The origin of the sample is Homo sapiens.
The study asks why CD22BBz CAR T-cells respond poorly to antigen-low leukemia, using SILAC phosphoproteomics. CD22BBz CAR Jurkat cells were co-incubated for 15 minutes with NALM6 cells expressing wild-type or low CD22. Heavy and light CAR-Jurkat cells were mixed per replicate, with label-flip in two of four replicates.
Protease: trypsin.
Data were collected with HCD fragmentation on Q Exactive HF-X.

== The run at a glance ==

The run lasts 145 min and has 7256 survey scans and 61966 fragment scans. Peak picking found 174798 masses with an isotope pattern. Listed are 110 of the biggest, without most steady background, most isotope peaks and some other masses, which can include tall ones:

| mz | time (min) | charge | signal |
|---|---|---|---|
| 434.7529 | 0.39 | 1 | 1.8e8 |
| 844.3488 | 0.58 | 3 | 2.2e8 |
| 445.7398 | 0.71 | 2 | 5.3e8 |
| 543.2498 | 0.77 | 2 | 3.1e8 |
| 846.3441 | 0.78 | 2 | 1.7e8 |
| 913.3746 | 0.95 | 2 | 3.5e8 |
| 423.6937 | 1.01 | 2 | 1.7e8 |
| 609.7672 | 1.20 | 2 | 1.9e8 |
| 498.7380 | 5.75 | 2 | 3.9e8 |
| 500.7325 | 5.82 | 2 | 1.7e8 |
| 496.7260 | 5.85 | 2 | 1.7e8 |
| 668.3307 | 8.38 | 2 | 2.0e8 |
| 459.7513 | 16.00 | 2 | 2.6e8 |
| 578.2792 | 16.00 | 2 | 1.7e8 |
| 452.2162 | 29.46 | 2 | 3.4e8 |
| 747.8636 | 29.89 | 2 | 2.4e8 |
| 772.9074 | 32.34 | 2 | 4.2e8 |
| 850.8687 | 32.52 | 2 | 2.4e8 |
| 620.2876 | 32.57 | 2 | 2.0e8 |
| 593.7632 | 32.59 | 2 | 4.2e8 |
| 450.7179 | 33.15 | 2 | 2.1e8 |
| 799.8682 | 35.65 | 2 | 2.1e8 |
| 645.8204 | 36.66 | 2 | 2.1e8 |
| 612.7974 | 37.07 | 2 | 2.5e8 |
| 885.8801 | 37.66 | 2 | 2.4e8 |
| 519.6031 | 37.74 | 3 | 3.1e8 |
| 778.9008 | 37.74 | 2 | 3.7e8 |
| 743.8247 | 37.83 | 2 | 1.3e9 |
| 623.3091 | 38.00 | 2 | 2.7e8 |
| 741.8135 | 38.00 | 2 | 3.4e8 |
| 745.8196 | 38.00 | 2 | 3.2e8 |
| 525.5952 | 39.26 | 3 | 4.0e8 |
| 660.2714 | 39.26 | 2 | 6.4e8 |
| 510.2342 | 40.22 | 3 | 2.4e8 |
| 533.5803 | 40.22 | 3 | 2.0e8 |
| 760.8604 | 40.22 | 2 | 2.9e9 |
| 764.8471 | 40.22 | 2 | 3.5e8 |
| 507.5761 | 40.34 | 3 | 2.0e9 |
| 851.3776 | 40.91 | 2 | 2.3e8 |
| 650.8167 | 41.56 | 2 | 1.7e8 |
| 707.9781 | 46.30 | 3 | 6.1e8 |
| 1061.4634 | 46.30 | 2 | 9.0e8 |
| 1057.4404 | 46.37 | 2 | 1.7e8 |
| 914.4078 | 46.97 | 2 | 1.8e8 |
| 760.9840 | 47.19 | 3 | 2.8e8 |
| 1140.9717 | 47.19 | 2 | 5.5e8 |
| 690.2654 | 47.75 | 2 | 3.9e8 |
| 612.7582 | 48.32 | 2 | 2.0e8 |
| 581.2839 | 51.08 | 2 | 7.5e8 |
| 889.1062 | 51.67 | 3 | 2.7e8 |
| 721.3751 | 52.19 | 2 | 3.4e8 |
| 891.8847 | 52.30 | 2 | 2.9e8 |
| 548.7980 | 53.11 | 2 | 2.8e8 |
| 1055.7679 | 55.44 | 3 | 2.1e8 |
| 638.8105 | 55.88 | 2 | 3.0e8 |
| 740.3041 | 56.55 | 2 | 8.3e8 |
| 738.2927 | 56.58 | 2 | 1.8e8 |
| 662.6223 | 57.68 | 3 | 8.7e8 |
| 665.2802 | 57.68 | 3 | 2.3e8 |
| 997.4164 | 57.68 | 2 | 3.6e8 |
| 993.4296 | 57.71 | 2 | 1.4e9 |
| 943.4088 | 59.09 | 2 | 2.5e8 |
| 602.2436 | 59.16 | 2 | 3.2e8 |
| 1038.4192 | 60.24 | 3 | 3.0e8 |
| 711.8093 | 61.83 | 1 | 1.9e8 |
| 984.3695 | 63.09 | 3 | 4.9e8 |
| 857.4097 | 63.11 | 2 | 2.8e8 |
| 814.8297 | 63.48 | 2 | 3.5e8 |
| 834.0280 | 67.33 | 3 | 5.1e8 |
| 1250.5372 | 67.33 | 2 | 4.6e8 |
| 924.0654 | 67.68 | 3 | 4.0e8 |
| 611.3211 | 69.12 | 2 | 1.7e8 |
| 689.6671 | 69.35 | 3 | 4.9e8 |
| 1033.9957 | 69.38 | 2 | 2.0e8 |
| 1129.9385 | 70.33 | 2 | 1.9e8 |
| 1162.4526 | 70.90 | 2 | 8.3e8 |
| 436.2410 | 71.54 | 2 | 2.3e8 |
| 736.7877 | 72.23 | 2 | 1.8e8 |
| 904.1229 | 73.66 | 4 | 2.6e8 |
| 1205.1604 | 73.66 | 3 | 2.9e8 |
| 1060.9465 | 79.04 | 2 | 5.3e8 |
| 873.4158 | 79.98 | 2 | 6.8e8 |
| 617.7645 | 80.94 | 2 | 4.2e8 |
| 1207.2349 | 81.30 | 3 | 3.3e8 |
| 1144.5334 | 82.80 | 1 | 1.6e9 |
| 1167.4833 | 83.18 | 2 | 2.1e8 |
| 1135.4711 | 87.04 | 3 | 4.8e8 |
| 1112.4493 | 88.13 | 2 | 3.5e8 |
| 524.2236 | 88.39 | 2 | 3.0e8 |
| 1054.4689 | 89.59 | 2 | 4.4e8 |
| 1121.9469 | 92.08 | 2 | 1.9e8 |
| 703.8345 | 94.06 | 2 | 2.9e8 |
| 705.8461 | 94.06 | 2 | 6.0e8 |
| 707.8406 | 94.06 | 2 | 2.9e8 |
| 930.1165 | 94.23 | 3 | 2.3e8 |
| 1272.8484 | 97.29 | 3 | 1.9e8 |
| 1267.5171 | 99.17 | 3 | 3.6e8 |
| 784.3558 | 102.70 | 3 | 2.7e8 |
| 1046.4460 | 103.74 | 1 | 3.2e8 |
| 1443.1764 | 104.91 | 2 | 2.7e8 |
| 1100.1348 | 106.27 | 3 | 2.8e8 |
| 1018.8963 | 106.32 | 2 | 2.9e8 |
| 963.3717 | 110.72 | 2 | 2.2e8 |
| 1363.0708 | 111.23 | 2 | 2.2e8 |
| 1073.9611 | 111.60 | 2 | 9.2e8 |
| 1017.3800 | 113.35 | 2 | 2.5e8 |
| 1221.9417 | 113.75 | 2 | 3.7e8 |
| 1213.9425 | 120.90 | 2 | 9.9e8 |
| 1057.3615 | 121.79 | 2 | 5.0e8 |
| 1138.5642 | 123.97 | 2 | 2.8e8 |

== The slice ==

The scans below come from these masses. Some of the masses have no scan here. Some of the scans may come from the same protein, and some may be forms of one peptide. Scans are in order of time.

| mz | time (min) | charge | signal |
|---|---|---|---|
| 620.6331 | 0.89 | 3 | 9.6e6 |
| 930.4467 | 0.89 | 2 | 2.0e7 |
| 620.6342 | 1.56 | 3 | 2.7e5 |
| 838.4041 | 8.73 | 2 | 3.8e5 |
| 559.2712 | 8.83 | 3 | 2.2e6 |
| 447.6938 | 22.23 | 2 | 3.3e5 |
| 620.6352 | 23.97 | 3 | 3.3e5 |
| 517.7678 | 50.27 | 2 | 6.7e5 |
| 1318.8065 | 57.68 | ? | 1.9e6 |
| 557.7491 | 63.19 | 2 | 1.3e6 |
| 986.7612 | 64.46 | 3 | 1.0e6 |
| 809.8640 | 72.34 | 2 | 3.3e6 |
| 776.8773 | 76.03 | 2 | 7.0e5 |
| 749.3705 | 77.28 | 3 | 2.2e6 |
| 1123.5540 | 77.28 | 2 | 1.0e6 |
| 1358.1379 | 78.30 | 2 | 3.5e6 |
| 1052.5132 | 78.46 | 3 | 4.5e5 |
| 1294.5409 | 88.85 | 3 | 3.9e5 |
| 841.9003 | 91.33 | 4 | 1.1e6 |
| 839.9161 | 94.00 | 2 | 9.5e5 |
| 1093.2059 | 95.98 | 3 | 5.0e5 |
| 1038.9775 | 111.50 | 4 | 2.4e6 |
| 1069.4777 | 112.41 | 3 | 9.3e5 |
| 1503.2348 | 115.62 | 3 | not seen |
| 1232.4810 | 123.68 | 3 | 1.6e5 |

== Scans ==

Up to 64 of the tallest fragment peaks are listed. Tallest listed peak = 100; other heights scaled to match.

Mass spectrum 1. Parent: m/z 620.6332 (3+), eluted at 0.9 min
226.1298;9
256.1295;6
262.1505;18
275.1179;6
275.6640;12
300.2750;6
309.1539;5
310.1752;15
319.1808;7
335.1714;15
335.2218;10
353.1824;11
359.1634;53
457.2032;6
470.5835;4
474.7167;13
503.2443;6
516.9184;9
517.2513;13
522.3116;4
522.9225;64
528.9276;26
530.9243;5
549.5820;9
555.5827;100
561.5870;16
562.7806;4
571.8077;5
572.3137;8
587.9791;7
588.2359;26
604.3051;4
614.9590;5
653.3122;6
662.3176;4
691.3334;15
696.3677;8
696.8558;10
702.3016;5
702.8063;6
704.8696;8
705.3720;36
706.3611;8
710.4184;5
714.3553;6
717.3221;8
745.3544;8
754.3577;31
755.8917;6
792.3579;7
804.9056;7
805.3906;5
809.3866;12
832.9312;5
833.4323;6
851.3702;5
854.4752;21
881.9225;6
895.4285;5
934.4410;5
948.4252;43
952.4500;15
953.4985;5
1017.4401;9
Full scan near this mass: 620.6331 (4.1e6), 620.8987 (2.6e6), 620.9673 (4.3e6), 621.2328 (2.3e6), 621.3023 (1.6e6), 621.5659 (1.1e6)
Peptide matches: {"PGPTPSGTNVGSSGR(+6)S(ph)PSK(+4)": "highly likely", "PGPTPSGTNVGSS(ph)GR(+6)SPSK(+4)": "less likely"}
The doubt is over which residue is modified.
Fragment annotation for the leading candidate: int GPT (256.1295), b4-H2O (335.1714), y3 (335.2218), b4 (353.1824), int PSGTN (457.2032), parent-H3PO4^3 (587.9791), parent-NH3^3 (614.9590), y13-H2O^2 (653.3122), y13^2 (662.3176), y15-H3PO4^2 (705.3720), y7-H3PO4 (710.4184), b16-H3PO4^2 (714.3553), y15-H2O^2 (745.3544), y15^2 (754.3577), y16-H3PO4^2 (755.8917), b9-NH3 (792.3579), b9 (809.3866), y18-H3PO4^2 (832.9312), y18-H3PO4^2+i (833.4323), y9-H3PO4 (854.4752), y18^2 (881.9225), y8 (895.4285), y9-H2O (934.4410), y9 (952.4500)

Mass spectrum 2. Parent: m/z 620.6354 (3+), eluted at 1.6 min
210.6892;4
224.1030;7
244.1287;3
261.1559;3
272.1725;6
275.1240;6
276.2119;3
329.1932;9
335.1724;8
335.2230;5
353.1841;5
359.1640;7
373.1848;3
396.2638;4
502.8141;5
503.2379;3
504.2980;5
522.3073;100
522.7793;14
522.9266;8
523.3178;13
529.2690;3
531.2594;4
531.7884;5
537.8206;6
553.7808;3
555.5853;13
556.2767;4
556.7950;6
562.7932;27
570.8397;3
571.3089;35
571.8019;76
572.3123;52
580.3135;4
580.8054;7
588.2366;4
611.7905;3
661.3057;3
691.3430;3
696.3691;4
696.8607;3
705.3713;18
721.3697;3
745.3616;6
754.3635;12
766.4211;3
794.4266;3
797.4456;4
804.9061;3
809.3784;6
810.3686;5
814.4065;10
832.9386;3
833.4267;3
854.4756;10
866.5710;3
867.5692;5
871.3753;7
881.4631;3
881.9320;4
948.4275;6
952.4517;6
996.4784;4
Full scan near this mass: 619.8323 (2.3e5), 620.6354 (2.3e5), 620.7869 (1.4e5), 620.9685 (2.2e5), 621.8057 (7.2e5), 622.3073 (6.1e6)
The same precursor as scan 1. The peaks in common include scan 1's b4, b9, y3, y9, y15^2 and y18^2.
Peptide matches: {"PGPTPSGTNVGSSGR(+6)S(ph)PSK(+4)": "more likely than not"}
Fragment annotation: b4-H2O (335.1724), y3 (335.2230), b4 (353.1841), y15-H3PO4^2 (705.3713), y6 (721.3697), y15-H2O^2 (745.3616), y15^2 (754.3635), y8-H3PO4 (797.4456), b9 (809.3784), y18-H3PO4^2 (832.9386), y9-H3PO4 (854.4756), y18^2 (881.9320), y9 (952.4517)

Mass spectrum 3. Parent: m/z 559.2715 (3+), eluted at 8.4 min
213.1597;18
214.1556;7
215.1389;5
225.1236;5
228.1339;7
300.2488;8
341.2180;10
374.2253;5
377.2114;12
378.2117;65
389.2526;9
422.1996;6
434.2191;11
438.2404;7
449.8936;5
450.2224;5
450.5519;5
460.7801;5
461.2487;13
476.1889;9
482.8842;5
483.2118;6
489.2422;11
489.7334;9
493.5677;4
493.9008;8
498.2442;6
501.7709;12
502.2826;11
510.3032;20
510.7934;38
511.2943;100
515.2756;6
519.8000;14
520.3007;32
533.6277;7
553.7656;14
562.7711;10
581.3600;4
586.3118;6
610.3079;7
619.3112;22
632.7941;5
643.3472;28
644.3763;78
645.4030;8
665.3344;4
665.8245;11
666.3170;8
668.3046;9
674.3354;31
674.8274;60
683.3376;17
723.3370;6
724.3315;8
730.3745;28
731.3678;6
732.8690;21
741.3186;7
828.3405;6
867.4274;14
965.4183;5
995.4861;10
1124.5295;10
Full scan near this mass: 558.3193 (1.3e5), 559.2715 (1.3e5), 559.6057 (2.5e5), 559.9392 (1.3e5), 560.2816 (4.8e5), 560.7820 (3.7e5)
Peptide matches: {"IVQIEQHSGAS(ph)QHR(+6)": "almost certain"}
Fragment annotation: b2 (213.1597), b3 (341.2180), y8-H3PO4^2 (434.2191), y8^2 (483.2118), y9-H3PO4^2 (498.2442), y4-H3PO4 (515.2756), y10-H3PO4^2 (562.7711), y5-H3PO4 (586.3118), y11-H3PO4^2 (619.3112), y6-H3PO4 (643.3472), y11^2 (668.3046), y12-H3PO4^2 (683.3376), y12-H2O^2 (723.3370), y7-H3PO4 (730.3745), y13-H3PO4^2 (732.8690), y6 (741.3186), y7 (828.3405), y8-H3PO4 (867.4274), y8 (965.4183), y9-H3PO4 (995.4861), y10-H3PO4 (1124.5295)

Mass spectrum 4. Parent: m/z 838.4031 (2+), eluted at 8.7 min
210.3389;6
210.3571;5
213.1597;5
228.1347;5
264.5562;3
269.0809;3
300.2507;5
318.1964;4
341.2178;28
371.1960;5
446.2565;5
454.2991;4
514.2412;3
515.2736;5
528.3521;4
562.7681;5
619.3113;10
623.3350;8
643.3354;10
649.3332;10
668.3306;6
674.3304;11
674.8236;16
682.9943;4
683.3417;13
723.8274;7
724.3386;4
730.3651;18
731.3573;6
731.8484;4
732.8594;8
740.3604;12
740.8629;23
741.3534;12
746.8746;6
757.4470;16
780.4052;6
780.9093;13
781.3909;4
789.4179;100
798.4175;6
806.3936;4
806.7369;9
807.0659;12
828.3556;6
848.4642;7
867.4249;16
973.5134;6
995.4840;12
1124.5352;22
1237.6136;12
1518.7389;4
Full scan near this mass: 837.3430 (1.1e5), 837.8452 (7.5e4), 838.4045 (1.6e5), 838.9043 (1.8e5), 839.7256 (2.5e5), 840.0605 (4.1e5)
Same neutral mass as scan 3, in a different charge state and at about the same time. Recurring here: scan 3's b2, b3 and y7.
Peptide matches: {"IVQIEQHSGAS(ph)QHR(+6)": "almost certain"}
Fragment annotation: b2 (213.1597), int VQ (228.1347), y2 (318.1964), b3 (341.2178), y3 (446.2565), b4 (454.2991), y4-H3PO4 (515.2736), y10-H3PO4^2 (562.7681), y11-H3PO4^2 (619.3113), y6-H3PO4 (643.3354), y12-H3PO4^2 (683.3417), y7-H3PO4 (730.3651), parent-H3PO4^2 (789.4179), y7 (828.3556), b7 (848.4642), y8-H3PO4 (867.4249), y9-H3PO4 (995.4840), y10-H3PO4 (1124.5352), y11-H3PO4 (1237.6136)

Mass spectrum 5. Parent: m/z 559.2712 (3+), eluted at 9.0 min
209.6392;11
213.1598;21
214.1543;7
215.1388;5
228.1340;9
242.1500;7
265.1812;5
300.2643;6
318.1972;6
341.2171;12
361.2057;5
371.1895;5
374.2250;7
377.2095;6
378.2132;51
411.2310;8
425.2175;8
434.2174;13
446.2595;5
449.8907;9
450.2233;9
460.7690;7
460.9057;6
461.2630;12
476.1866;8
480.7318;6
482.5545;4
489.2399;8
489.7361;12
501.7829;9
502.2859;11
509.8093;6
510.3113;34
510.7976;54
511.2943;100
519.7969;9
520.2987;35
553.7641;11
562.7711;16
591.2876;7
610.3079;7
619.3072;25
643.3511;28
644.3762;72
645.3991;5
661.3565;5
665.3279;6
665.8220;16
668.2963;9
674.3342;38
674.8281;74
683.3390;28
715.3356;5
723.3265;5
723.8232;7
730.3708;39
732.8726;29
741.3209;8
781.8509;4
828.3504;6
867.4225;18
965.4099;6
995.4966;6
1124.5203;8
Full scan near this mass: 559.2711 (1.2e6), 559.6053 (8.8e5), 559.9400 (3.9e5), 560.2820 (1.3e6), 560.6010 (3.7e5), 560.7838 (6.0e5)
The same neutral mass as scan 4, in a different charge state and at about the same time. Recurring here: scan 4's b2, b3, y2, y3 and y7.
Peptide matches: {"IVQIEQHSGAS(ph)QHR(+6)": "more likely than not", "IVQIEQHS(ph)GASQHR(+6)": "less likely"}
The doubt is over which residue is modified.
Fragment annotation for the leading candidate: b2 (213.1598), y2 (318.1972), b3 (341.2171), int QIE (371.1895), y8-H3PO4^2 (434.2174), y3 (446.2595), y10-H3PO4^2 (562.7711), y11-H3PO4^2 (619.3072), y11^2 (668.2963), y12-H3PO4^2 (683.3390), y12-H2O^2 (723.3265), y12-NH3^2 (723.8232), y7-H3PO4 (730.3708), y13-H3PO4^2 (732.8726), y6 (741.3209), y13^2 (781.8509), y7 (828.3504), y8-H3PO4 (867.4225), y8 (965.4099), y9-H3PO4 (995.4966), y10-H3PO4 (1124.5203)

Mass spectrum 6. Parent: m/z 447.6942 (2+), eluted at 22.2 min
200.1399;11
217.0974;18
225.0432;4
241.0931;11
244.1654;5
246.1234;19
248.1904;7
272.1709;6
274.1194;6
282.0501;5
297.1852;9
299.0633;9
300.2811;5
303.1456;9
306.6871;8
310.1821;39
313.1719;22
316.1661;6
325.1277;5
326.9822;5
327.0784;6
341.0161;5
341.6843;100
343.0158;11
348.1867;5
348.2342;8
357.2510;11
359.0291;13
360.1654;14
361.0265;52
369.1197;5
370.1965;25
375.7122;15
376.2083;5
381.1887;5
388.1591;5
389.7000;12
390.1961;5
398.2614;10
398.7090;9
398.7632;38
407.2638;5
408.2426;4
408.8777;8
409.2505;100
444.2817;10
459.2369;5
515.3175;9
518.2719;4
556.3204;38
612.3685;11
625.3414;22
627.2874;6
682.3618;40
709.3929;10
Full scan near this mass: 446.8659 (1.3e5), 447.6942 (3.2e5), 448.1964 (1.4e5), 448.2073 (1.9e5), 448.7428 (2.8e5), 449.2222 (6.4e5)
Peptide matches: {"GGGS(ph)FVER(+6)": "almost certain"}
Fragment annotation: b4-H3PO4 (241.0931), int GGS(ph) (282.0501), y2 (310.1821), y5-H3PO4^2 (313.1719), y6-H3PO4^2 (341.6843), y7-H3PO4^2 (370.1965), b5-H3PO4 (388.1591), parent-H3PO4^2 (398.7090), y3 (409.2505), y4 (556.3204), y5-H3PO4 (625.3414), y6-H3PO4 (682.3618)

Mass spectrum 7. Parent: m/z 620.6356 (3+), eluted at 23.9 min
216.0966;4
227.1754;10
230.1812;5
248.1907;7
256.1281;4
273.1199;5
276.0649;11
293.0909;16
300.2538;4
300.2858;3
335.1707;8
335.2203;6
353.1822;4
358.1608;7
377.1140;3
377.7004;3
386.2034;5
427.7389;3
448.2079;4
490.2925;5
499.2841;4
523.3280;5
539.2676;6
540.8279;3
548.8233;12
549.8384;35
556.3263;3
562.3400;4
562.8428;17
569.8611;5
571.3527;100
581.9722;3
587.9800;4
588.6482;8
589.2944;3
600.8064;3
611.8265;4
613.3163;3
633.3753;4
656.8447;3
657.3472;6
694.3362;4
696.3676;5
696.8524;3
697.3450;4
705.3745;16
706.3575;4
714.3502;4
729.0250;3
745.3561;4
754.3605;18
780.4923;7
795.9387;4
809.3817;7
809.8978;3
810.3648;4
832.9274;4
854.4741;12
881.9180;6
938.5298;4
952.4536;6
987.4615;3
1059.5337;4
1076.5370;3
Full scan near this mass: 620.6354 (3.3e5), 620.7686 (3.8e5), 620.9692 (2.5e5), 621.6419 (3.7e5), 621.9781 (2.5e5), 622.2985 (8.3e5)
Same precursor as scan 1, but 23 min later. Shared peaks include scan 1's b4, b9, y3, y9, y15^2 and y18^2.
Peptide matches: {"PGPTPSGTNVGSSGR(+6)S(ph)PSK(+4)": "more likely than not", "PGPTPSGTNVGSS(ph)GR(+6)SPSK(+4)": "less likely", "PGPTPSGTNVGS(ph)SGR(+6)SPSK(+4)": "less likely"}
The doubt is over which residue is modified.
Fragment annotation for the leading candidate: int GPT (256.1281), int GTN (273.1199), b4-H2O (335.1707), y3 (335.2203), b4 (353.1822), y9-H3PO4^2 (427.7389), parent-H3PO4^3 (587.9800), y14-H3PO4^2 (656.8447), y15-H3PO4^2 (705.3745), b16-H3PO4^2 (714.3502), y15-H2O^2 (745.3561), y15^2 (754.3605), b9 (809.3817), y18-H3PO4^2 (832.9274), y9-H3PO4 (854.4741), y18^2 (881.9180), y9 (952.4536)

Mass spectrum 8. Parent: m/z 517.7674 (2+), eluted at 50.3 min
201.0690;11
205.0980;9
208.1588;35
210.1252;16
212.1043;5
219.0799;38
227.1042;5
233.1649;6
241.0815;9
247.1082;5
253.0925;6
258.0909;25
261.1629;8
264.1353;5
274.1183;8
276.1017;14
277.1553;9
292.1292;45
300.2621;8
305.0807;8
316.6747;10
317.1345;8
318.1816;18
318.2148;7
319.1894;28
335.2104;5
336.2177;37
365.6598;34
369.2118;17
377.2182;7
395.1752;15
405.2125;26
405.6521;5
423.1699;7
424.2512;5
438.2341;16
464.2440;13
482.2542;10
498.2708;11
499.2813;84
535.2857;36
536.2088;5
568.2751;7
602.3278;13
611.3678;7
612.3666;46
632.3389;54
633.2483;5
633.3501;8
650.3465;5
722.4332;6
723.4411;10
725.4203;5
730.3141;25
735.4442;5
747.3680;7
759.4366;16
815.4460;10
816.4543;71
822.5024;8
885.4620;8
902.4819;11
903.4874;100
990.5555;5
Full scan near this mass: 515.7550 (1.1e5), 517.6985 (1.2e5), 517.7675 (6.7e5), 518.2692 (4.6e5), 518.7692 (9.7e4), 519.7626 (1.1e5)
Peptide matches: {"MSGFIYQGK(+4)": "almost certain"}
Fragment annotation: b2-H2O (201.0690), int GF (205.0980), y2 (208.1588), b2 (219.0799), b3-H2O (258.0909), int YQ-CO (264.1353), b3 (276.1017), int IY (277.1553), int YQ (292.1292), int GFI (318.1816), y3-NH3 (319.1894), y3 (336.2177), a4 (395.1752), int IYQ (405.2125), b4 (423.1699), y4-NH3 (482.2542), y4 (499.2813), y5 (612.3666), y6 (759.4366), y7 (816.4543), y8 (903.4874)

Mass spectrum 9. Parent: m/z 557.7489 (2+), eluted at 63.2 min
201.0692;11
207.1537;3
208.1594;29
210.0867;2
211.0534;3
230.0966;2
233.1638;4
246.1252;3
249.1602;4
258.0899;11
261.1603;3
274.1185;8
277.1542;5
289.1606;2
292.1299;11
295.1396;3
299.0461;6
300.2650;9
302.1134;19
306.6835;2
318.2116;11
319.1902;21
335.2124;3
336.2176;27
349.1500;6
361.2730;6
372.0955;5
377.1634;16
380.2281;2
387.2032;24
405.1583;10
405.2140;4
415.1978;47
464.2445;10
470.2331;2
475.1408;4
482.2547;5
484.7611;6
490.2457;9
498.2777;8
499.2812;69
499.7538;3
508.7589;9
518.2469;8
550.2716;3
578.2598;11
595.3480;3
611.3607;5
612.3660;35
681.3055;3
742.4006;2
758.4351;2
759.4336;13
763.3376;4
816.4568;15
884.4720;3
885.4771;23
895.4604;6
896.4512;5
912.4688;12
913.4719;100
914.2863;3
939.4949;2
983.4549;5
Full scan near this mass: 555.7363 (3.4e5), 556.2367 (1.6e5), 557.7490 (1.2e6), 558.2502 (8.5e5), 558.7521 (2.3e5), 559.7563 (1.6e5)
Compared with scan 8, the neutral mass is about 79.96 Da heavier. Recurring here: that scan's y2, y3, y4, y5, y6 and y7. Shifted by that mass: scan 8's b2 to 299.0461, y8 to 983.4549.
Peptide matches: {"MS(ph)GFIYQGK(+4)": "almost certain"}
Fragment annotation: b2-H3PO4 (201.0692), y2 (208.1594), int FI-CO (233.1638), int IY-CO (249.1602), b3-H3PO4 (258.0899), int FI (261.1603), int IY (277.1542), int YQ (292.1299), b2 (299.0461), y5^2 (306.6835), y3-NH3 (319.1902), y3 (336.2176), int YQG (349.1500), int S(ph)GF (372.0955), b4-H3PO4 (405.1583), int IYQ (405.2140), y4-NH3 (482.2547), y4 (499.2812), parent-H3PO4^2 (508.7589), b5-H3PO4 (518.2469), y5 (612.3660), b6-H3PO4 (681.3055), y6-NH3 (742.4006), y6 (759.4336), y7 (816.4568), y8-H3PO4 (885.4771), y8 (983.4549)

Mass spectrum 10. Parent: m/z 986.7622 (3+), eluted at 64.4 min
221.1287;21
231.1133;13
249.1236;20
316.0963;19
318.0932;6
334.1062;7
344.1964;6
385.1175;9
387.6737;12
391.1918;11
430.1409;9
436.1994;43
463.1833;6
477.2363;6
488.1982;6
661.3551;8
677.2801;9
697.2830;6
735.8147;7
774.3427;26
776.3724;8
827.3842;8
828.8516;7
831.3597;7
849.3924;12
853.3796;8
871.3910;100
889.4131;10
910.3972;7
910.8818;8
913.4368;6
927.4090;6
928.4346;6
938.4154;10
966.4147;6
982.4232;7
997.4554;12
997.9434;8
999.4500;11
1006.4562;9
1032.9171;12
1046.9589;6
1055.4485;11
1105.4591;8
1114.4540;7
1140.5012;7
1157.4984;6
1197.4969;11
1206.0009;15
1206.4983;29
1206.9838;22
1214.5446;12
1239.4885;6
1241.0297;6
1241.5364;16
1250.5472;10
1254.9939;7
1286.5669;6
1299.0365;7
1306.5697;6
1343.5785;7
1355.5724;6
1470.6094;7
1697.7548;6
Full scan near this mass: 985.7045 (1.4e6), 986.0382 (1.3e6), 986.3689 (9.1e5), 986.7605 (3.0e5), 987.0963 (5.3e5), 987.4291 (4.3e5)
Peptide matches: {"FTIDSDAVSASS(ph)PEKESQQPPGGGDTDR": "more likely than not", "FTIDSDAVSAS(ph)SPEKESQQPPGGGDTDR": "less likely"}
The doubt is over which residue is modified.
Fragment annotation for the leading candidate: a2 (221.1287), b2-H2O (231.1133), b2 (249.1236), int DSD (318.0932), b3-H2O (344.1964), y8^2 (387.6737), y3 (391.1918), y9^2 (436.1994), b4 (477.2363), y7 (677.2801), y8 (774.3427), b8 (849.3924), y9-H2O (853.3796), y9 (871.3910), y18-H3PO4^2 (927.4090), y10-NH3 (982.4232), y10 (999.4500), y20-H3PO4^2 (1006.4562), y20^2 (1055.4485), y22^2 (1140.5012), y12-NH3 (1197.4969), y12 (1214.5446), y24^2 (1241.5364), y25^2 (1299.0365), y26-H3PO4^2 (1306.5697), y13 (1343.5785), y26^2 (1355.5724), y16 (1697.7548)

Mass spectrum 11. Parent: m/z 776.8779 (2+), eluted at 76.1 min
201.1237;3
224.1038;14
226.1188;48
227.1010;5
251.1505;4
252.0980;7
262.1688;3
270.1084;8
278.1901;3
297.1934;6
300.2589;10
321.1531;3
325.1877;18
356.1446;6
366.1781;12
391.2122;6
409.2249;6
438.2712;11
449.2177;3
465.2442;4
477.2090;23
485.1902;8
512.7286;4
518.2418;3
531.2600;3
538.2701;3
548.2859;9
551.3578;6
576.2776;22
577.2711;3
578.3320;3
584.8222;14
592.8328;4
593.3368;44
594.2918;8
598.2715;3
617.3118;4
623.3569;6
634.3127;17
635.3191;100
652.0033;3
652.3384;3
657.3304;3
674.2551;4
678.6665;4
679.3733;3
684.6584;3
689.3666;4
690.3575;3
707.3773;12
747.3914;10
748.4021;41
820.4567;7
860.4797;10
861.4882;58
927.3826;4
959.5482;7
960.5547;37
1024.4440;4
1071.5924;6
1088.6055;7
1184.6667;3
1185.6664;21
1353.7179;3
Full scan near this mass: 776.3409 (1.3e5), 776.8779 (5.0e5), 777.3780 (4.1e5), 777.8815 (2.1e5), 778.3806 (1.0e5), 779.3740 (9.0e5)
Peptide matches: {"ES(ph)APQVLLPEEEK(+4)": "almost certain"}
Fragment annotation: int PQ (226.1188), int PE (227.1010), y2-H2O (262.1688), b3-H3PO4 (270.1084), int PQV (325.1877), int PEE (356.1446), y3-H2O (391.2122), y3 (409.2249), int PQVL (438.2712), int PEEE (485.1902), y4 (538.2701), int PQVLL (551.3578), y10-NH3^2 (584.8222), y10^2 (593.3368), b6-H3PO4 (594.2918), y5-H2O (617.3118), y5 (635.3191), b6-H2O (674.2551), b7-H3PO4 (707.3773), y6 (748.4021), b8-H3PO4 (820.4567), y7 (861.4882), y8 (960.5547), y9-NH3 (1071.5924), y9 (1088.6055), y10 (1185.6664)

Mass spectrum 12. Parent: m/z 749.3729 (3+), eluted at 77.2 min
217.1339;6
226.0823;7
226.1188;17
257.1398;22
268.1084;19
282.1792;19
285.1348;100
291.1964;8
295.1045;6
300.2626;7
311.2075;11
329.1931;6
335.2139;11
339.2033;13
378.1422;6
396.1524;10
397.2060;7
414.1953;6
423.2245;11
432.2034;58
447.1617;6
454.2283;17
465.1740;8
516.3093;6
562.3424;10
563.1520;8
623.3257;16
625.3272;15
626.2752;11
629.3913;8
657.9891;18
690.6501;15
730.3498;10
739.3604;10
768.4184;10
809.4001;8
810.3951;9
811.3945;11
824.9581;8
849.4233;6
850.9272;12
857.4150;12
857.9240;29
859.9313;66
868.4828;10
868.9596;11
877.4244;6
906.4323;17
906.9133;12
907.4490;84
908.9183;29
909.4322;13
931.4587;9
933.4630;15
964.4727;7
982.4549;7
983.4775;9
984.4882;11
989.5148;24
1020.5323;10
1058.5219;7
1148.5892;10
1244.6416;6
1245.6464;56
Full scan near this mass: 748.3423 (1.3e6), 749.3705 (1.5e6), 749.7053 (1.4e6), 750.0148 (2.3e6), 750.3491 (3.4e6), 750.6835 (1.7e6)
Peptide matches: {"QNS(ph)TSLTGK(+4)PGALPANLDDMK(+4)": "about even", "QNST(ph)SLTGK(+4)PGALPANLDDMK(+4)": "less likely", "QNSTS(ph)LTGK(+4)PGALPANLDDMK(+4)": "less likely"}
The doubt is over which residue is modified.
Fragment annotation for the leading candidate: b2-NH3 (226.0823), int PGA (226.1188), y2 (282.1792), int TGK(+4) (291.1964), int PGAL (339.2033), y3 (397.2060), int ANLD (414.1953), y8^2 (454.2283), y12^2 (623.3257), int PANLDD (626.2752), y6 (739.3604), y15^2 (768.4184), y7 (810.3951), b16^2 (811.3945), y16^2 (824.9581), y17^2 (868.4828), y8 (907.4490), y9 (1020.5323), y11 (1148.5892), y12 (1245.6464)

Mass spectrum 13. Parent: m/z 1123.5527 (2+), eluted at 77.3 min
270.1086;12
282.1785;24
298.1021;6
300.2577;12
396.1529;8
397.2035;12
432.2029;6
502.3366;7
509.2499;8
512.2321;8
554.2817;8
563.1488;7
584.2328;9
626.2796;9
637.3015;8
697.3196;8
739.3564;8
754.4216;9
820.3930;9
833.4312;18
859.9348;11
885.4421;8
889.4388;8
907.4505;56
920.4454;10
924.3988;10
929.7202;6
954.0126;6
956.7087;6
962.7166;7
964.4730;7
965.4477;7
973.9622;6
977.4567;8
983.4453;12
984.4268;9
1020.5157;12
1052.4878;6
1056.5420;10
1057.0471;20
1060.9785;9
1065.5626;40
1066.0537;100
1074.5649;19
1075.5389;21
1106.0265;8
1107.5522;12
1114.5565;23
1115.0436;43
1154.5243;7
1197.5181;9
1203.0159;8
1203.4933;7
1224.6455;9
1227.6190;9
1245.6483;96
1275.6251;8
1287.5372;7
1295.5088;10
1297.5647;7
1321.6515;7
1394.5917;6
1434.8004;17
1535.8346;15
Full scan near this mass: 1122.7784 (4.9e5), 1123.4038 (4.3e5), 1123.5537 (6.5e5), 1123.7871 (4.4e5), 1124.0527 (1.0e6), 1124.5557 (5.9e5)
Peptide matches: {"QNST(ph)SLTGK(+4)PGALPANLDDMK(+4)": "less likely", "QNS(ph)TSLTGK(+4)PGALPANLDDMK(+4)": "less likely", "QNSTS(ph)LTGK(+4)PGALPANLDDMK(+4)": "less likely"}
The doubt is over which residue is modified.
Fragment annotation for the leading candidate: y2 (282.1785), y3 (397.2035), y4 (512.2321), int PANLDD (626.2796), y6 (739.3564), y8-H2O (889.4388), y8 (907.4505), b19-H2O^2 (973.9622), b9-H2O (983.4453), b9-NH3 (984.4268), y9 (1020.5157), parent-H3PO4^2 (1074.5649), parent-H2O^2 (1114.5565), parent-NH3^2 (1115.0436), y12-H2O (1227.6190), y12 (1245.6483), b13-H2O (1321.6515), y14 (1434.8004), y15 (1535.8346)

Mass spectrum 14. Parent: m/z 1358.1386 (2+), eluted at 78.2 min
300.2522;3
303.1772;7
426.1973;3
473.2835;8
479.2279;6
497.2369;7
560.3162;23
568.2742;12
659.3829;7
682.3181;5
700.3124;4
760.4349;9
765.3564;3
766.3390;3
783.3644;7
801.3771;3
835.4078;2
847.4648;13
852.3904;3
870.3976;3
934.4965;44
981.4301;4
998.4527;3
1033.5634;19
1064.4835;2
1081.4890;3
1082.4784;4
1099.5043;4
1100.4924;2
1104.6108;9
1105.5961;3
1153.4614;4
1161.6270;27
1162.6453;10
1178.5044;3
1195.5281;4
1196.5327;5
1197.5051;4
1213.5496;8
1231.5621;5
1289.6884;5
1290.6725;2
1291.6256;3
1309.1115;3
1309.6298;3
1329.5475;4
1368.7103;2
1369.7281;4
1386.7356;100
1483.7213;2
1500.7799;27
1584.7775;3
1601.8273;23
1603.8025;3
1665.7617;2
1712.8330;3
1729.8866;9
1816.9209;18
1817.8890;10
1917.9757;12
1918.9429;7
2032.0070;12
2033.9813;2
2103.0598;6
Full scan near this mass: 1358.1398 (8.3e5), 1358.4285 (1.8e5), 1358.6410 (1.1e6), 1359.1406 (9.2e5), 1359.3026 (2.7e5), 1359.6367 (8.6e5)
Peptide matches: {"SSSLS(ph)AANTSQTNPQGAVSSTVSGLQR": "about even", "SSS(ph)LSAANTSQTNPQGAVSSTVSGLQR": "less likely", "S(ph)SSLSAANTSQTNPQGAVSSTVSGLQR": "less likely", "SS(ph)SLSAANTSQTNPQGAVSSTVSGLQR": "less likely"}
The doubt is over which residue is modified.
Fragment annotation for the leading candidate: y2 (303.1772), y4 (473.2835), y5 (560.3162), y6 (659.3829), y7 (760.4349), b9-H3PO4 (801.3771), y8 (847.4648), y9 (934.4965), y10 (1033.5634), y11 (1104.6108), y12 (1161.6270), b13-H3PO4 (1231.5621), y13 (1289.6884), b13 (1329.5475), y14 (1386.7356), y15 (1500.7799), y16 (1601.8273), y17 (1729.8866), y18 (1816.9209), y19 (1917.9757), y20 (2032.0070), y21 (2103.0598)

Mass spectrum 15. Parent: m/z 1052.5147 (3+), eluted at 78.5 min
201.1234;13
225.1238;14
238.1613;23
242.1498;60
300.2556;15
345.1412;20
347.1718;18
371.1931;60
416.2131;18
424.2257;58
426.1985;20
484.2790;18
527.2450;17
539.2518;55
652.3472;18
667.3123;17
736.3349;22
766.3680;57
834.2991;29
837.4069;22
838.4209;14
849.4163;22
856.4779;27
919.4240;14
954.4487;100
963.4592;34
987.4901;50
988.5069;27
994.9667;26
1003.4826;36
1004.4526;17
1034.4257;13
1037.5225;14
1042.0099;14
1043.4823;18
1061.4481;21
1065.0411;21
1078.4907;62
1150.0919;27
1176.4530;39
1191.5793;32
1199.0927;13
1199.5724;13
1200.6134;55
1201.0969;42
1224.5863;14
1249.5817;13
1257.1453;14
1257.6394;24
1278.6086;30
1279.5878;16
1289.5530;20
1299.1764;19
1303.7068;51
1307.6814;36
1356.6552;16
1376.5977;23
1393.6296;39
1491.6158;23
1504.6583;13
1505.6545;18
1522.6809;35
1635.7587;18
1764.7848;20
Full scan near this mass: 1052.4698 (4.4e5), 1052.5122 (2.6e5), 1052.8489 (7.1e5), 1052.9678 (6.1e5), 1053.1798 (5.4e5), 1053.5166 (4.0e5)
Peptide matches: {"ATDGVTLTGINQTGDQS(ph)LPSK(+4)PSSVSSYEK(+4)": "more likely than not", "ATDGVTLTGINQT(ph)GDQSLPSK(+4)PSSVSSYEK(+4)": "less likely"}
The doubt is over which residue is modified.
Fragment annotation for the leading candidate: b4 (345.1412), int PSSV (371.1931), b5-H2O (426.1985), b6-H2O (527.2450), y12^2 (652.3472), y9 (987.4901), y20-H3PO4^2 (1065.0411), y22-H3PO4^2 (1150.0919), y22^2 (1199.0927), y23-H3PO4^2 (1200.6134), y23^2 (1249.5817), y24-H3PO4^2 (1257.1453), y24-H3PO4^2+i (1257.6394), y12 (1303.7068), y25-H3PO4^2 (1307.6814), y25^2 (1356.6552)

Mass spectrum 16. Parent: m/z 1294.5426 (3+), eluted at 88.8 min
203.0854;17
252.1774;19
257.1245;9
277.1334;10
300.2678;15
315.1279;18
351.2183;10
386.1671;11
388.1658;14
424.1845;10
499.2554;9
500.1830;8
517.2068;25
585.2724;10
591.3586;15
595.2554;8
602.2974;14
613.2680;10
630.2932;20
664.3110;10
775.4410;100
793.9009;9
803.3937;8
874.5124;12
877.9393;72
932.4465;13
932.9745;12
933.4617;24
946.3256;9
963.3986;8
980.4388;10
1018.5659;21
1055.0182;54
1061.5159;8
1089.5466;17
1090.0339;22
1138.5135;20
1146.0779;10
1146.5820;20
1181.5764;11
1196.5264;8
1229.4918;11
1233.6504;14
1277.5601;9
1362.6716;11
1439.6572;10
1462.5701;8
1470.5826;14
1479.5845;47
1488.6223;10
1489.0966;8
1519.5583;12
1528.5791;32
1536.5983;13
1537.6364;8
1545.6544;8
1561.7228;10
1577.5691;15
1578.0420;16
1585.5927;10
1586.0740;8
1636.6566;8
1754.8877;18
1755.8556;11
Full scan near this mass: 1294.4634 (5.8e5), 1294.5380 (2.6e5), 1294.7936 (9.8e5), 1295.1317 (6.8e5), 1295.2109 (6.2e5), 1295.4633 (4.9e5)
Peptide matches: {"VADSSSFDEDS(ph)SDALS(ph)PEQPASHESQGSVPSPLEAR(+6)": "less likely", "VADS(ph)SSFDEDSSDALS(ph)PEQPASHESQGSVPSPLEAR(+6)": "less likely", "VADSS(ph)SFDEDSSDALS(ph)PEQPASHESQGSVPSPLEAR(+6)": "less likely", "VADSSSFDEDSS(ph)DALS(ph)PEQPASHESQGSVPSPLEAR(+6)": "less likely"}
The doubt is over which residue is modified.
Fragment annotation for the leading candidate: y2 (252.1774), y5 (591.3586), y7 (775.4410), y15^2 (793.9009), y8 (874.5124), y17^2 (877.9393), y18-H2O^2 (932.9745), y18-NH3^2 (933.4617), y10 (1018.5659), y20^2 (1055.0182), y21-H3PO4^2 (1089.5466), y21^2 (1138.5135), y22-H3PO4^2 (1146.0779), y22-H3PO4^2+i (1146.5820), y23-H3PO4^2 (1181.5764), y12 (1233.6504), y29-H3PO4^2 (1545.6544), y17 (1754.8877)

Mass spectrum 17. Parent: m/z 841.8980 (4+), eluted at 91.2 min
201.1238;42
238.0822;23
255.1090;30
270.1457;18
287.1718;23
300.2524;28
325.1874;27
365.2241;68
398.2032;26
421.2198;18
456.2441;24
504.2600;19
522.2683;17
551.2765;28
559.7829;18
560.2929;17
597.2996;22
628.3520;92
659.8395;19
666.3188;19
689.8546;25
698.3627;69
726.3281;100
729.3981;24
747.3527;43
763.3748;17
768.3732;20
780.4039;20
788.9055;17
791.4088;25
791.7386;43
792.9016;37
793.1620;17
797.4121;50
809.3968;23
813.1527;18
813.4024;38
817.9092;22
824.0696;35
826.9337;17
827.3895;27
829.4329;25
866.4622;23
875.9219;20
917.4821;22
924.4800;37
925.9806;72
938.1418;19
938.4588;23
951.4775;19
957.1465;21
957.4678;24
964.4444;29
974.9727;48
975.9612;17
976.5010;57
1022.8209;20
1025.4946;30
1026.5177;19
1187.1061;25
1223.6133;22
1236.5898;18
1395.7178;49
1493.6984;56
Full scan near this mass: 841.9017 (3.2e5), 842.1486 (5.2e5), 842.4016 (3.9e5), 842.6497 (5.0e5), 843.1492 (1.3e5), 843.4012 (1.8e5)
Peptide matches: {"SLS(ph)QGTQLPSHVTPTTGVPTMSLHTPPS(ph)PSR(+6)": "about even", "SLSQGT(ph)QLPSHVTPTTGVPTMSLHTPPS(ph)PSR(+6)": "less likely"}
The doubt is over which residue is modified.
Fragment annotation for the leading candidate: b2 (201.1238), b3-H3PO4 (270.1457), y3 (365.2241), b4-H3PO4 (398.2032), int PSHV (421.2198), int PTTGV (456.2441), int PSHVT (522.2683), b11-H3PO4^2 (559.7829), y6-H3PO4 (628.3520), b13-H3PO4^2 (659.8395), y13-H3PO4^2 (698.3627), y6 (726.3281), y7-H3PO4 (729.3981), y13^2 (747.3527), b8-H3PO4 (797.4121), y23^3 (824.0696), y16-H3PO4^2 (826.9337), y7 (827.3895), y8-H3PO4 (866.4622), y16^2 (875.9219), y18-H3PO4^2 (925.9806), y26^3 (938.1418), y27^3 (957.1465), y8 (964.4444), y18^2 (974.9727), b19-H2O^2 (975.9612), y19-H3PO4^2 (976.5010), y19^2 (1025.4946), y13-H3PO4 (1395.7178), y13 (1493.6984)

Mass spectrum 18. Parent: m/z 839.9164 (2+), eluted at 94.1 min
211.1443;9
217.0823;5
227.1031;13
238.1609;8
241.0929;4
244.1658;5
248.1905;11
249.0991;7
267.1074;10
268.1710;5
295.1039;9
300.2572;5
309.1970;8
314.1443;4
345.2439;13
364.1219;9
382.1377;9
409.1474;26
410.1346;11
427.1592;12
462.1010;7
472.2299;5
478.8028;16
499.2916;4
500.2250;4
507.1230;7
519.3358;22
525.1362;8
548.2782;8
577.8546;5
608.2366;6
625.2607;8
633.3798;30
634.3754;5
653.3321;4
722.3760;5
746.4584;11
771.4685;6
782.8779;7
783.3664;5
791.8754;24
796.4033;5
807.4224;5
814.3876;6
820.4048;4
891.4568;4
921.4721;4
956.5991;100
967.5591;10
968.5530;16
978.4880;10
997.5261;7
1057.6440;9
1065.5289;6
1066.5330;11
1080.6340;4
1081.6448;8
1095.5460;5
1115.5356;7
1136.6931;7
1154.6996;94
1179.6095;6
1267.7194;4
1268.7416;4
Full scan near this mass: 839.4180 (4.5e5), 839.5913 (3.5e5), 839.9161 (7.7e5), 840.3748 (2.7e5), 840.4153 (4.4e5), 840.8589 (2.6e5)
Peptide matches: {"EGS(ph)GNPTPLINPLAGR(+6)": "almost certain"}
Fragment annotation: int PL (211.1443), y2 (238.1609), y3 (309.1970), b5-H3PO4 (427.1592), y9^2 (478.8028), b5-H2O (507.1230), y5 (519.3358), b5 (525.1362), y11^2 (577.8546), b7-H3PO4 (625.2607), y6 (633.3798), y7 (746.4584), y9 (956.5991), y10 (1057.6440), y11-H2O (1136.6931), y11 (1154.6996), y12 (1268.7416)

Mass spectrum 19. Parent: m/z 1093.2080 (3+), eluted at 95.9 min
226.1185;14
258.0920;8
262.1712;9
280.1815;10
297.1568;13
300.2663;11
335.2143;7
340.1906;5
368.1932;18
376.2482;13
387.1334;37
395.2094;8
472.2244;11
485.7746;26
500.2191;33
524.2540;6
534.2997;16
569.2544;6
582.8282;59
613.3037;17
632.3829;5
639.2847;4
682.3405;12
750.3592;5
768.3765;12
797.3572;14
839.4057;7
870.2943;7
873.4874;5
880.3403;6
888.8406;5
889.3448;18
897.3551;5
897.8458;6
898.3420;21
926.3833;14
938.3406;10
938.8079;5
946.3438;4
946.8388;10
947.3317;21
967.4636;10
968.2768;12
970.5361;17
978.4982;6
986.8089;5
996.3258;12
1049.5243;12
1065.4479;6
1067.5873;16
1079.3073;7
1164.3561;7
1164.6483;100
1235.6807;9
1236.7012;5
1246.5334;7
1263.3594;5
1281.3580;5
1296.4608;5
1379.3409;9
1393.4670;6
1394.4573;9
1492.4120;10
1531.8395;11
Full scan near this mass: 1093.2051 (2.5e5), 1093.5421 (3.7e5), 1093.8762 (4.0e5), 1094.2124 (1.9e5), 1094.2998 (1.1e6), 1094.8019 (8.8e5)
Peptide matches: {"TVC(cam)GS(ph)PLAAQPSPSAELPQAAPPPPGSPSLPGR(+6)": "about even", "T(ph)VC(cam)GSPLAAQPSPSAELPQAAPPPPGSPSLPGR(+6)": "less likely"}
The doubt is over which residue is modified.
Fragment annotation for the leading candidate: int AQP (297.1568), y3 (335.2143), int AAQP (368.1932), y10^2 (485.7746), y11^2 (534.2997), int PSPSAE (569.2544), y12^2 (582.8282), y6 (632.3829), b8-H3PO4 (768.3765), b9-H3PO4 (839.4057), y9 (873.4874), b10-H3PO4 (967.4636), y10 (970.5361), b10 (1065.4479), y11 (1067.5873), y12 (1164.6483), y13 (1235.6807), y16 (1531.8395)

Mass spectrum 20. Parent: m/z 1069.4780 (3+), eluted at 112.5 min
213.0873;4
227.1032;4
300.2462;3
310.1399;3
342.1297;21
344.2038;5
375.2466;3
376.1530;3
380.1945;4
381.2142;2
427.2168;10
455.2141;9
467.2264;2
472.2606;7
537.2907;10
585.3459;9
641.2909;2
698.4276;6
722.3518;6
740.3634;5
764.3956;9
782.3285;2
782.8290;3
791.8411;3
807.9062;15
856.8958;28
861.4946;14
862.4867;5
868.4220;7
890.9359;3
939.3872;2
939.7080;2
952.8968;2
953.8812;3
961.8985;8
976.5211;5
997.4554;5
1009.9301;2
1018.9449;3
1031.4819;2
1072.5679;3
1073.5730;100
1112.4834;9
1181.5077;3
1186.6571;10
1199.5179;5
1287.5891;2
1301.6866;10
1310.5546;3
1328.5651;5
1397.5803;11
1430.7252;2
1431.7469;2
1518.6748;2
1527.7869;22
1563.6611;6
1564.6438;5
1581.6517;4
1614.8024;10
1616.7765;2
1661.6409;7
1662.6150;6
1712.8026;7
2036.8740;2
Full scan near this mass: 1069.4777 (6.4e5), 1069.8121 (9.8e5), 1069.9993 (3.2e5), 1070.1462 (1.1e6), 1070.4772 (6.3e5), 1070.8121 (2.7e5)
Peptide matches: {"LEHSSSVQEDSES(ph)PSPEDIPDYLLQYR(+6)": "highly likely", "LEHSSSVQEDSESPS(ph)PEDIPDYLLQYR(+6)": "less likely"}
The doubt is over which residue is modified.
Fragment annotation for the leading candidate: int PD (213.0873), int PE (227.1032), int PED (342.1297), y2 (344.2038), int PDY (376.1530), b3 (380.1945), int PEDI (455.2141), b4 (467.2264), y3 (472.2606), y8^2 (537.2907), y4 (585.3459), b6 (641.2909), y5 (698.4276), b7-H2O (722.3518), b7 (740.3634), y12^2 (764.3956), y13^2 (807.9062), y6 (861.4946), b8 (868.4220), y15-H3PO4^2 (890.9359), b18-H3PO4^2 (961.8985), y7 (976.5211), b9 (997.4554), y8 (1073.5730), b10 (1112.4834), b11-H2O (1181.5077), y9 (1186.6571), b11 (1199.5179), y10 (1301.6866), b12-H2O (1310.5546), b12 (1328.5651), b13-H3PO4 (1397.5803), y11 (1430.7252), y12 (1527.7869), b15-H3PO4 (1581.6517), y13 (1614.8024), b15-H2O (1661.6409), b15-NH3 (1662.6150)

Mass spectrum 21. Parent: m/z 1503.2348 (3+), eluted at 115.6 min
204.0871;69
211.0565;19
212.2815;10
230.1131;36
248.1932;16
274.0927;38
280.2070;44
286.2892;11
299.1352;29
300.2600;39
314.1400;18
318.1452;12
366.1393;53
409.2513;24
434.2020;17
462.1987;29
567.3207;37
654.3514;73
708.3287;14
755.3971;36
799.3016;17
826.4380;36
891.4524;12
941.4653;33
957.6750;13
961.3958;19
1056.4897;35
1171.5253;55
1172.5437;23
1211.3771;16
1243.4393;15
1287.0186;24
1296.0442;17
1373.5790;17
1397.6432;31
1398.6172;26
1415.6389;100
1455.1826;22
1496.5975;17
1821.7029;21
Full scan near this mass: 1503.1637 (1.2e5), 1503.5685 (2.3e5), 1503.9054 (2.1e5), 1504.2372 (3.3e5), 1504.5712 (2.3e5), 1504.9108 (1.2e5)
Peptide matches: {"TQS(ph)YPTDWSDDESNNPFSSTDANGDS(ph)NPFDDDATSGTEVR(+6)": "less likely", "TQS(ph)YPTDWS(ph)DDESNNPFSSTDANGDSNPFDDDATSGTEVR(+6)": "less likely", "TQS(ph)YPTDWSDDESNNPFS(ph)STDANGDSNPFDDDATSGTEVR(+6)": "less likely", "TQS(ph)YPTDWSDDESNNPFSS(ph)TDANGDSNPFDDDATSGTEVR(+6)": "less likely"}
The doubt is over which residue is modified.
Fragment annotation for the leading candidate: b2 (230.1131), y2 (280.2070), b3-H3PO4 (299.1352), y3 (409.2513), b4-H3PO4 (462.1987), y5 (567.3207), y6 (654.3514), y13^2 (708.3287), y7 (755.3971), y8 (826.4380), y9 (941.4653), y10 (1056.4897), y11 (1171.5253), b10-H2O (1243.4393), y24-H2O^2 (1287.0186), y13-H2O (1397.6432), y13-NH3 (1398.6172), y13 (1415.6389)

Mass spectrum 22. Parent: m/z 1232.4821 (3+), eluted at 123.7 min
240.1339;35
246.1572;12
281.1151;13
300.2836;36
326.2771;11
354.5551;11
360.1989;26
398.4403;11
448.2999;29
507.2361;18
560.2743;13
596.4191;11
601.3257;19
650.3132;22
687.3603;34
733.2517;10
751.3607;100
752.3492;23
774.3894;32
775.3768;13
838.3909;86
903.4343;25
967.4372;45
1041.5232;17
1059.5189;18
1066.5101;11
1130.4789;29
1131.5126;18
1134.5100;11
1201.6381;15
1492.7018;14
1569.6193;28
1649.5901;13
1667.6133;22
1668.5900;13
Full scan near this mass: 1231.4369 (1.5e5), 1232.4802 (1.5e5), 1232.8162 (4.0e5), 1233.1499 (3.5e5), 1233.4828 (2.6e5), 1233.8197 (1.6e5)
Peptide matches: {"EKPSFIDLETFNAGS(ph)DVGS(ph)DS(ph)EYESPFM(ox)GGAR": "less likely", "EKPS(ph)FIDLETFNAGSDVGS(ph)DS(ph)EYESPFM(ox)GGAR": "less likely", "EKPSFIDLET(ph)FNAGSDVGS(ph)DS(ph)EYESPFM(ox)GGAR": "less likely"}
The doubt is over which residue is modified.
Fragment annotation for the leading candidate: b2-H2O (240.1339), y2 (246.1572), y4 (360.1989), y5 (507.2361), int PSFID (560.2743), y7-CH4SO (687.3603), y7 (751.3607), y8-CH4SO (774.3894), b14^2 (775.3768), y8 (838.3909), y9-CH4SO (903.4343), y9 (967.4372), b9-H2O (1041.5232), b9 (1059.5189), y10 (1130.4789), y15-H3PO4 (1667.6133), b28^2 (1668.5900)

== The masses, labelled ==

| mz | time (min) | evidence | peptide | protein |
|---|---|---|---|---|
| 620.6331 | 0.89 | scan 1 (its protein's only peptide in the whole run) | PGPTPSGTNVGSSGR(+6)S(ph)PSK(+4) (site uncertain) | SEC61B (rests on one peptide) |
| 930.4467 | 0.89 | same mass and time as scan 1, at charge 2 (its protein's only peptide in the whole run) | PGPTPSGTNVGSSGR(+6)S(ph)PSK(+4) (site uncertain) | SEC61B (rests on one peptide) |
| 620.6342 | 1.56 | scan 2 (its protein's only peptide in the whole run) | PGPTPSGTNVGSSGR(+6)S(ph)PSK(+4) (uncertain) | SEC61B, if the peptide is right (rests on one peptide) |
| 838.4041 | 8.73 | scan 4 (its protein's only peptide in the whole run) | IVQIEQHSGAS(ph)QHR(+6) | VPS13B (rests on one peptide) |
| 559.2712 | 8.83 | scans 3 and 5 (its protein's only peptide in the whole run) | IVQIEQHSGAS(ph)QHR(+6) | VPS13B (rests on one peptide) |
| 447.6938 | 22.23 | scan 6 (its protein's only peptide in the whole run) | GGGS(ph)FVER(+6) | SHKBP1 (rests on one peptide) |
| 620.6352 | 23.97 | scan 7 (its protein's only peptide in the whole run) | PGPTPSGTNVGSSGR(+6)S(ph)PSK(+4) (site uncertain) | SEC61B (rests on one peptide) |
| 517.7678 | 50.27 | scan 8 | MSGFIYQGK(+4) | ARHGEF6 (or a close relative) |
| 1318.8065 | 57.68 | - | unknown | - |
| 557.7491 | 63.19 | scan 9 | MS(ph)GFIYQGK(+4) | ARHGEF6 (or a close relative) |
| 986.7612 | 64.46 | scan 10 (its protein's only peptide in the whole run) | FTIDSDAVSASS(ph)PEKESQQPPGGGDTDR (site uncertain) | TIAM1 (rests on one peptide) |
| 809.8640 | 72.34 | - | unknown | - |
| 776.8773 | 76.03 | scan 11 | ES(ph)APQVLLPEEEK(+4) | a variant or close relative of ARHGEF6 |
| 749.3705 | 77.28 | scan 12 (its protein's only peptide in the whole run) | QNS(ph)TSLTGK(+4)PGALPANLDDMK(+4) (site uncertain) | MRTFA (rests on one peptide) |
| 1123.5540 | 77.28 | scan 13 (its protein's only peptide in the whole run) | QNST(ph)SLTGK(+4)PGALPANLDDMK(+4) (site uncertain) | MRTFA (rests on one peptide) |
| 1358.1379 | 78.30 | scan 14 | SSSLS(ph)AANTSQTNPQGAVSSTVSGLQR (site uncertain) | ARHGEF6 |
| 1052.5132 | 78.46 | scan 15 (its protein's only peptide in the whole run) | ATDGVTLTGINQTGDQS(ph)LPSK(+4)PSSVSSYEK(+4) (site uncertain) | PACSIN2 (rests on one peptide) |
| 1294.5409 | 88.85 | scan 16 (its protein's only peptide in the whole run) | VADSSSFDEDS(ph)SDALS(ph)PEQPASHESQGSVPSPLEAR(+6) (only a guess) | MRTFA, if the peptide is right (rests on one peptide) |
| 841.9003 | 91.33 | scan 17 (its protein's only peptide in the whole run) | SLS(ph)QGTQLPSHVTPTTGVPTMSLHTPPS(ph)PSR(+6) (uncertain) | CNOT2, if the peptide is right (rests on one peptide) |
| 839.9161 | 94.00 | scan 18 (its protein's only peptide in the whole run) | EGS(ph)GNPTPLINPLAGR(+6) | CNOT2 (rests on one peptide) |
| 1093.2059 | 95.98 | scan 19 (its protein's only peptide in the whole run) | TVC(cam)GS(ph)PLAAQPSPSAELPQAAPPPPGSPSLPGR(+6) (site uncertain) | MRTFA (rests on one peptide) |
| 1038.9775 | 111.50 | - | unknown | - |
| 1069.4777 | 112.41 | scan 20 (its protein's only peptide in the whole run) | LEHSSSVQEDSES(ph)PSPEDIPDYLLQYR(+6) (site uncertain) | ELL3 (rests on one peptide) |
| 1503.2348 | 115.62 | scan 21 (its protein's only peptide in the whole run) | TQS(ph)YPTDWSDDESNNPFSSTDANGDS(ph)NPFDDDATSGTEVR(+6) (only a guess) | PACSIN2 (or a close relative), if the peptide is right (rests on one peptide) |
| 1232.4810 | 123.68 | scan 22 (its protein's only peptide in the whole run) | EKPSFIDLETFNAGS(ph)DVGS(ph)DS(ph)EYESPFM(ox)GGAR (only a guess) | SLC39A3, if the peptide is right (rests on one peptide) |

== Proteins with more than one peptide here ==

- Scans 8, 9, 11 and 14: 3 peptides of Rho guanine nucleotide exchange factor 6 (ARHGEF6, Q15052) or of its close relatives.
- Scans 12, 13 and 19: 2 peptides of Myocardin-related transcription factor A (MRTFA, Q969V6). These scans cover residues 331-351 and 781-813 of its 931 residues. Scan 16 may belong here too.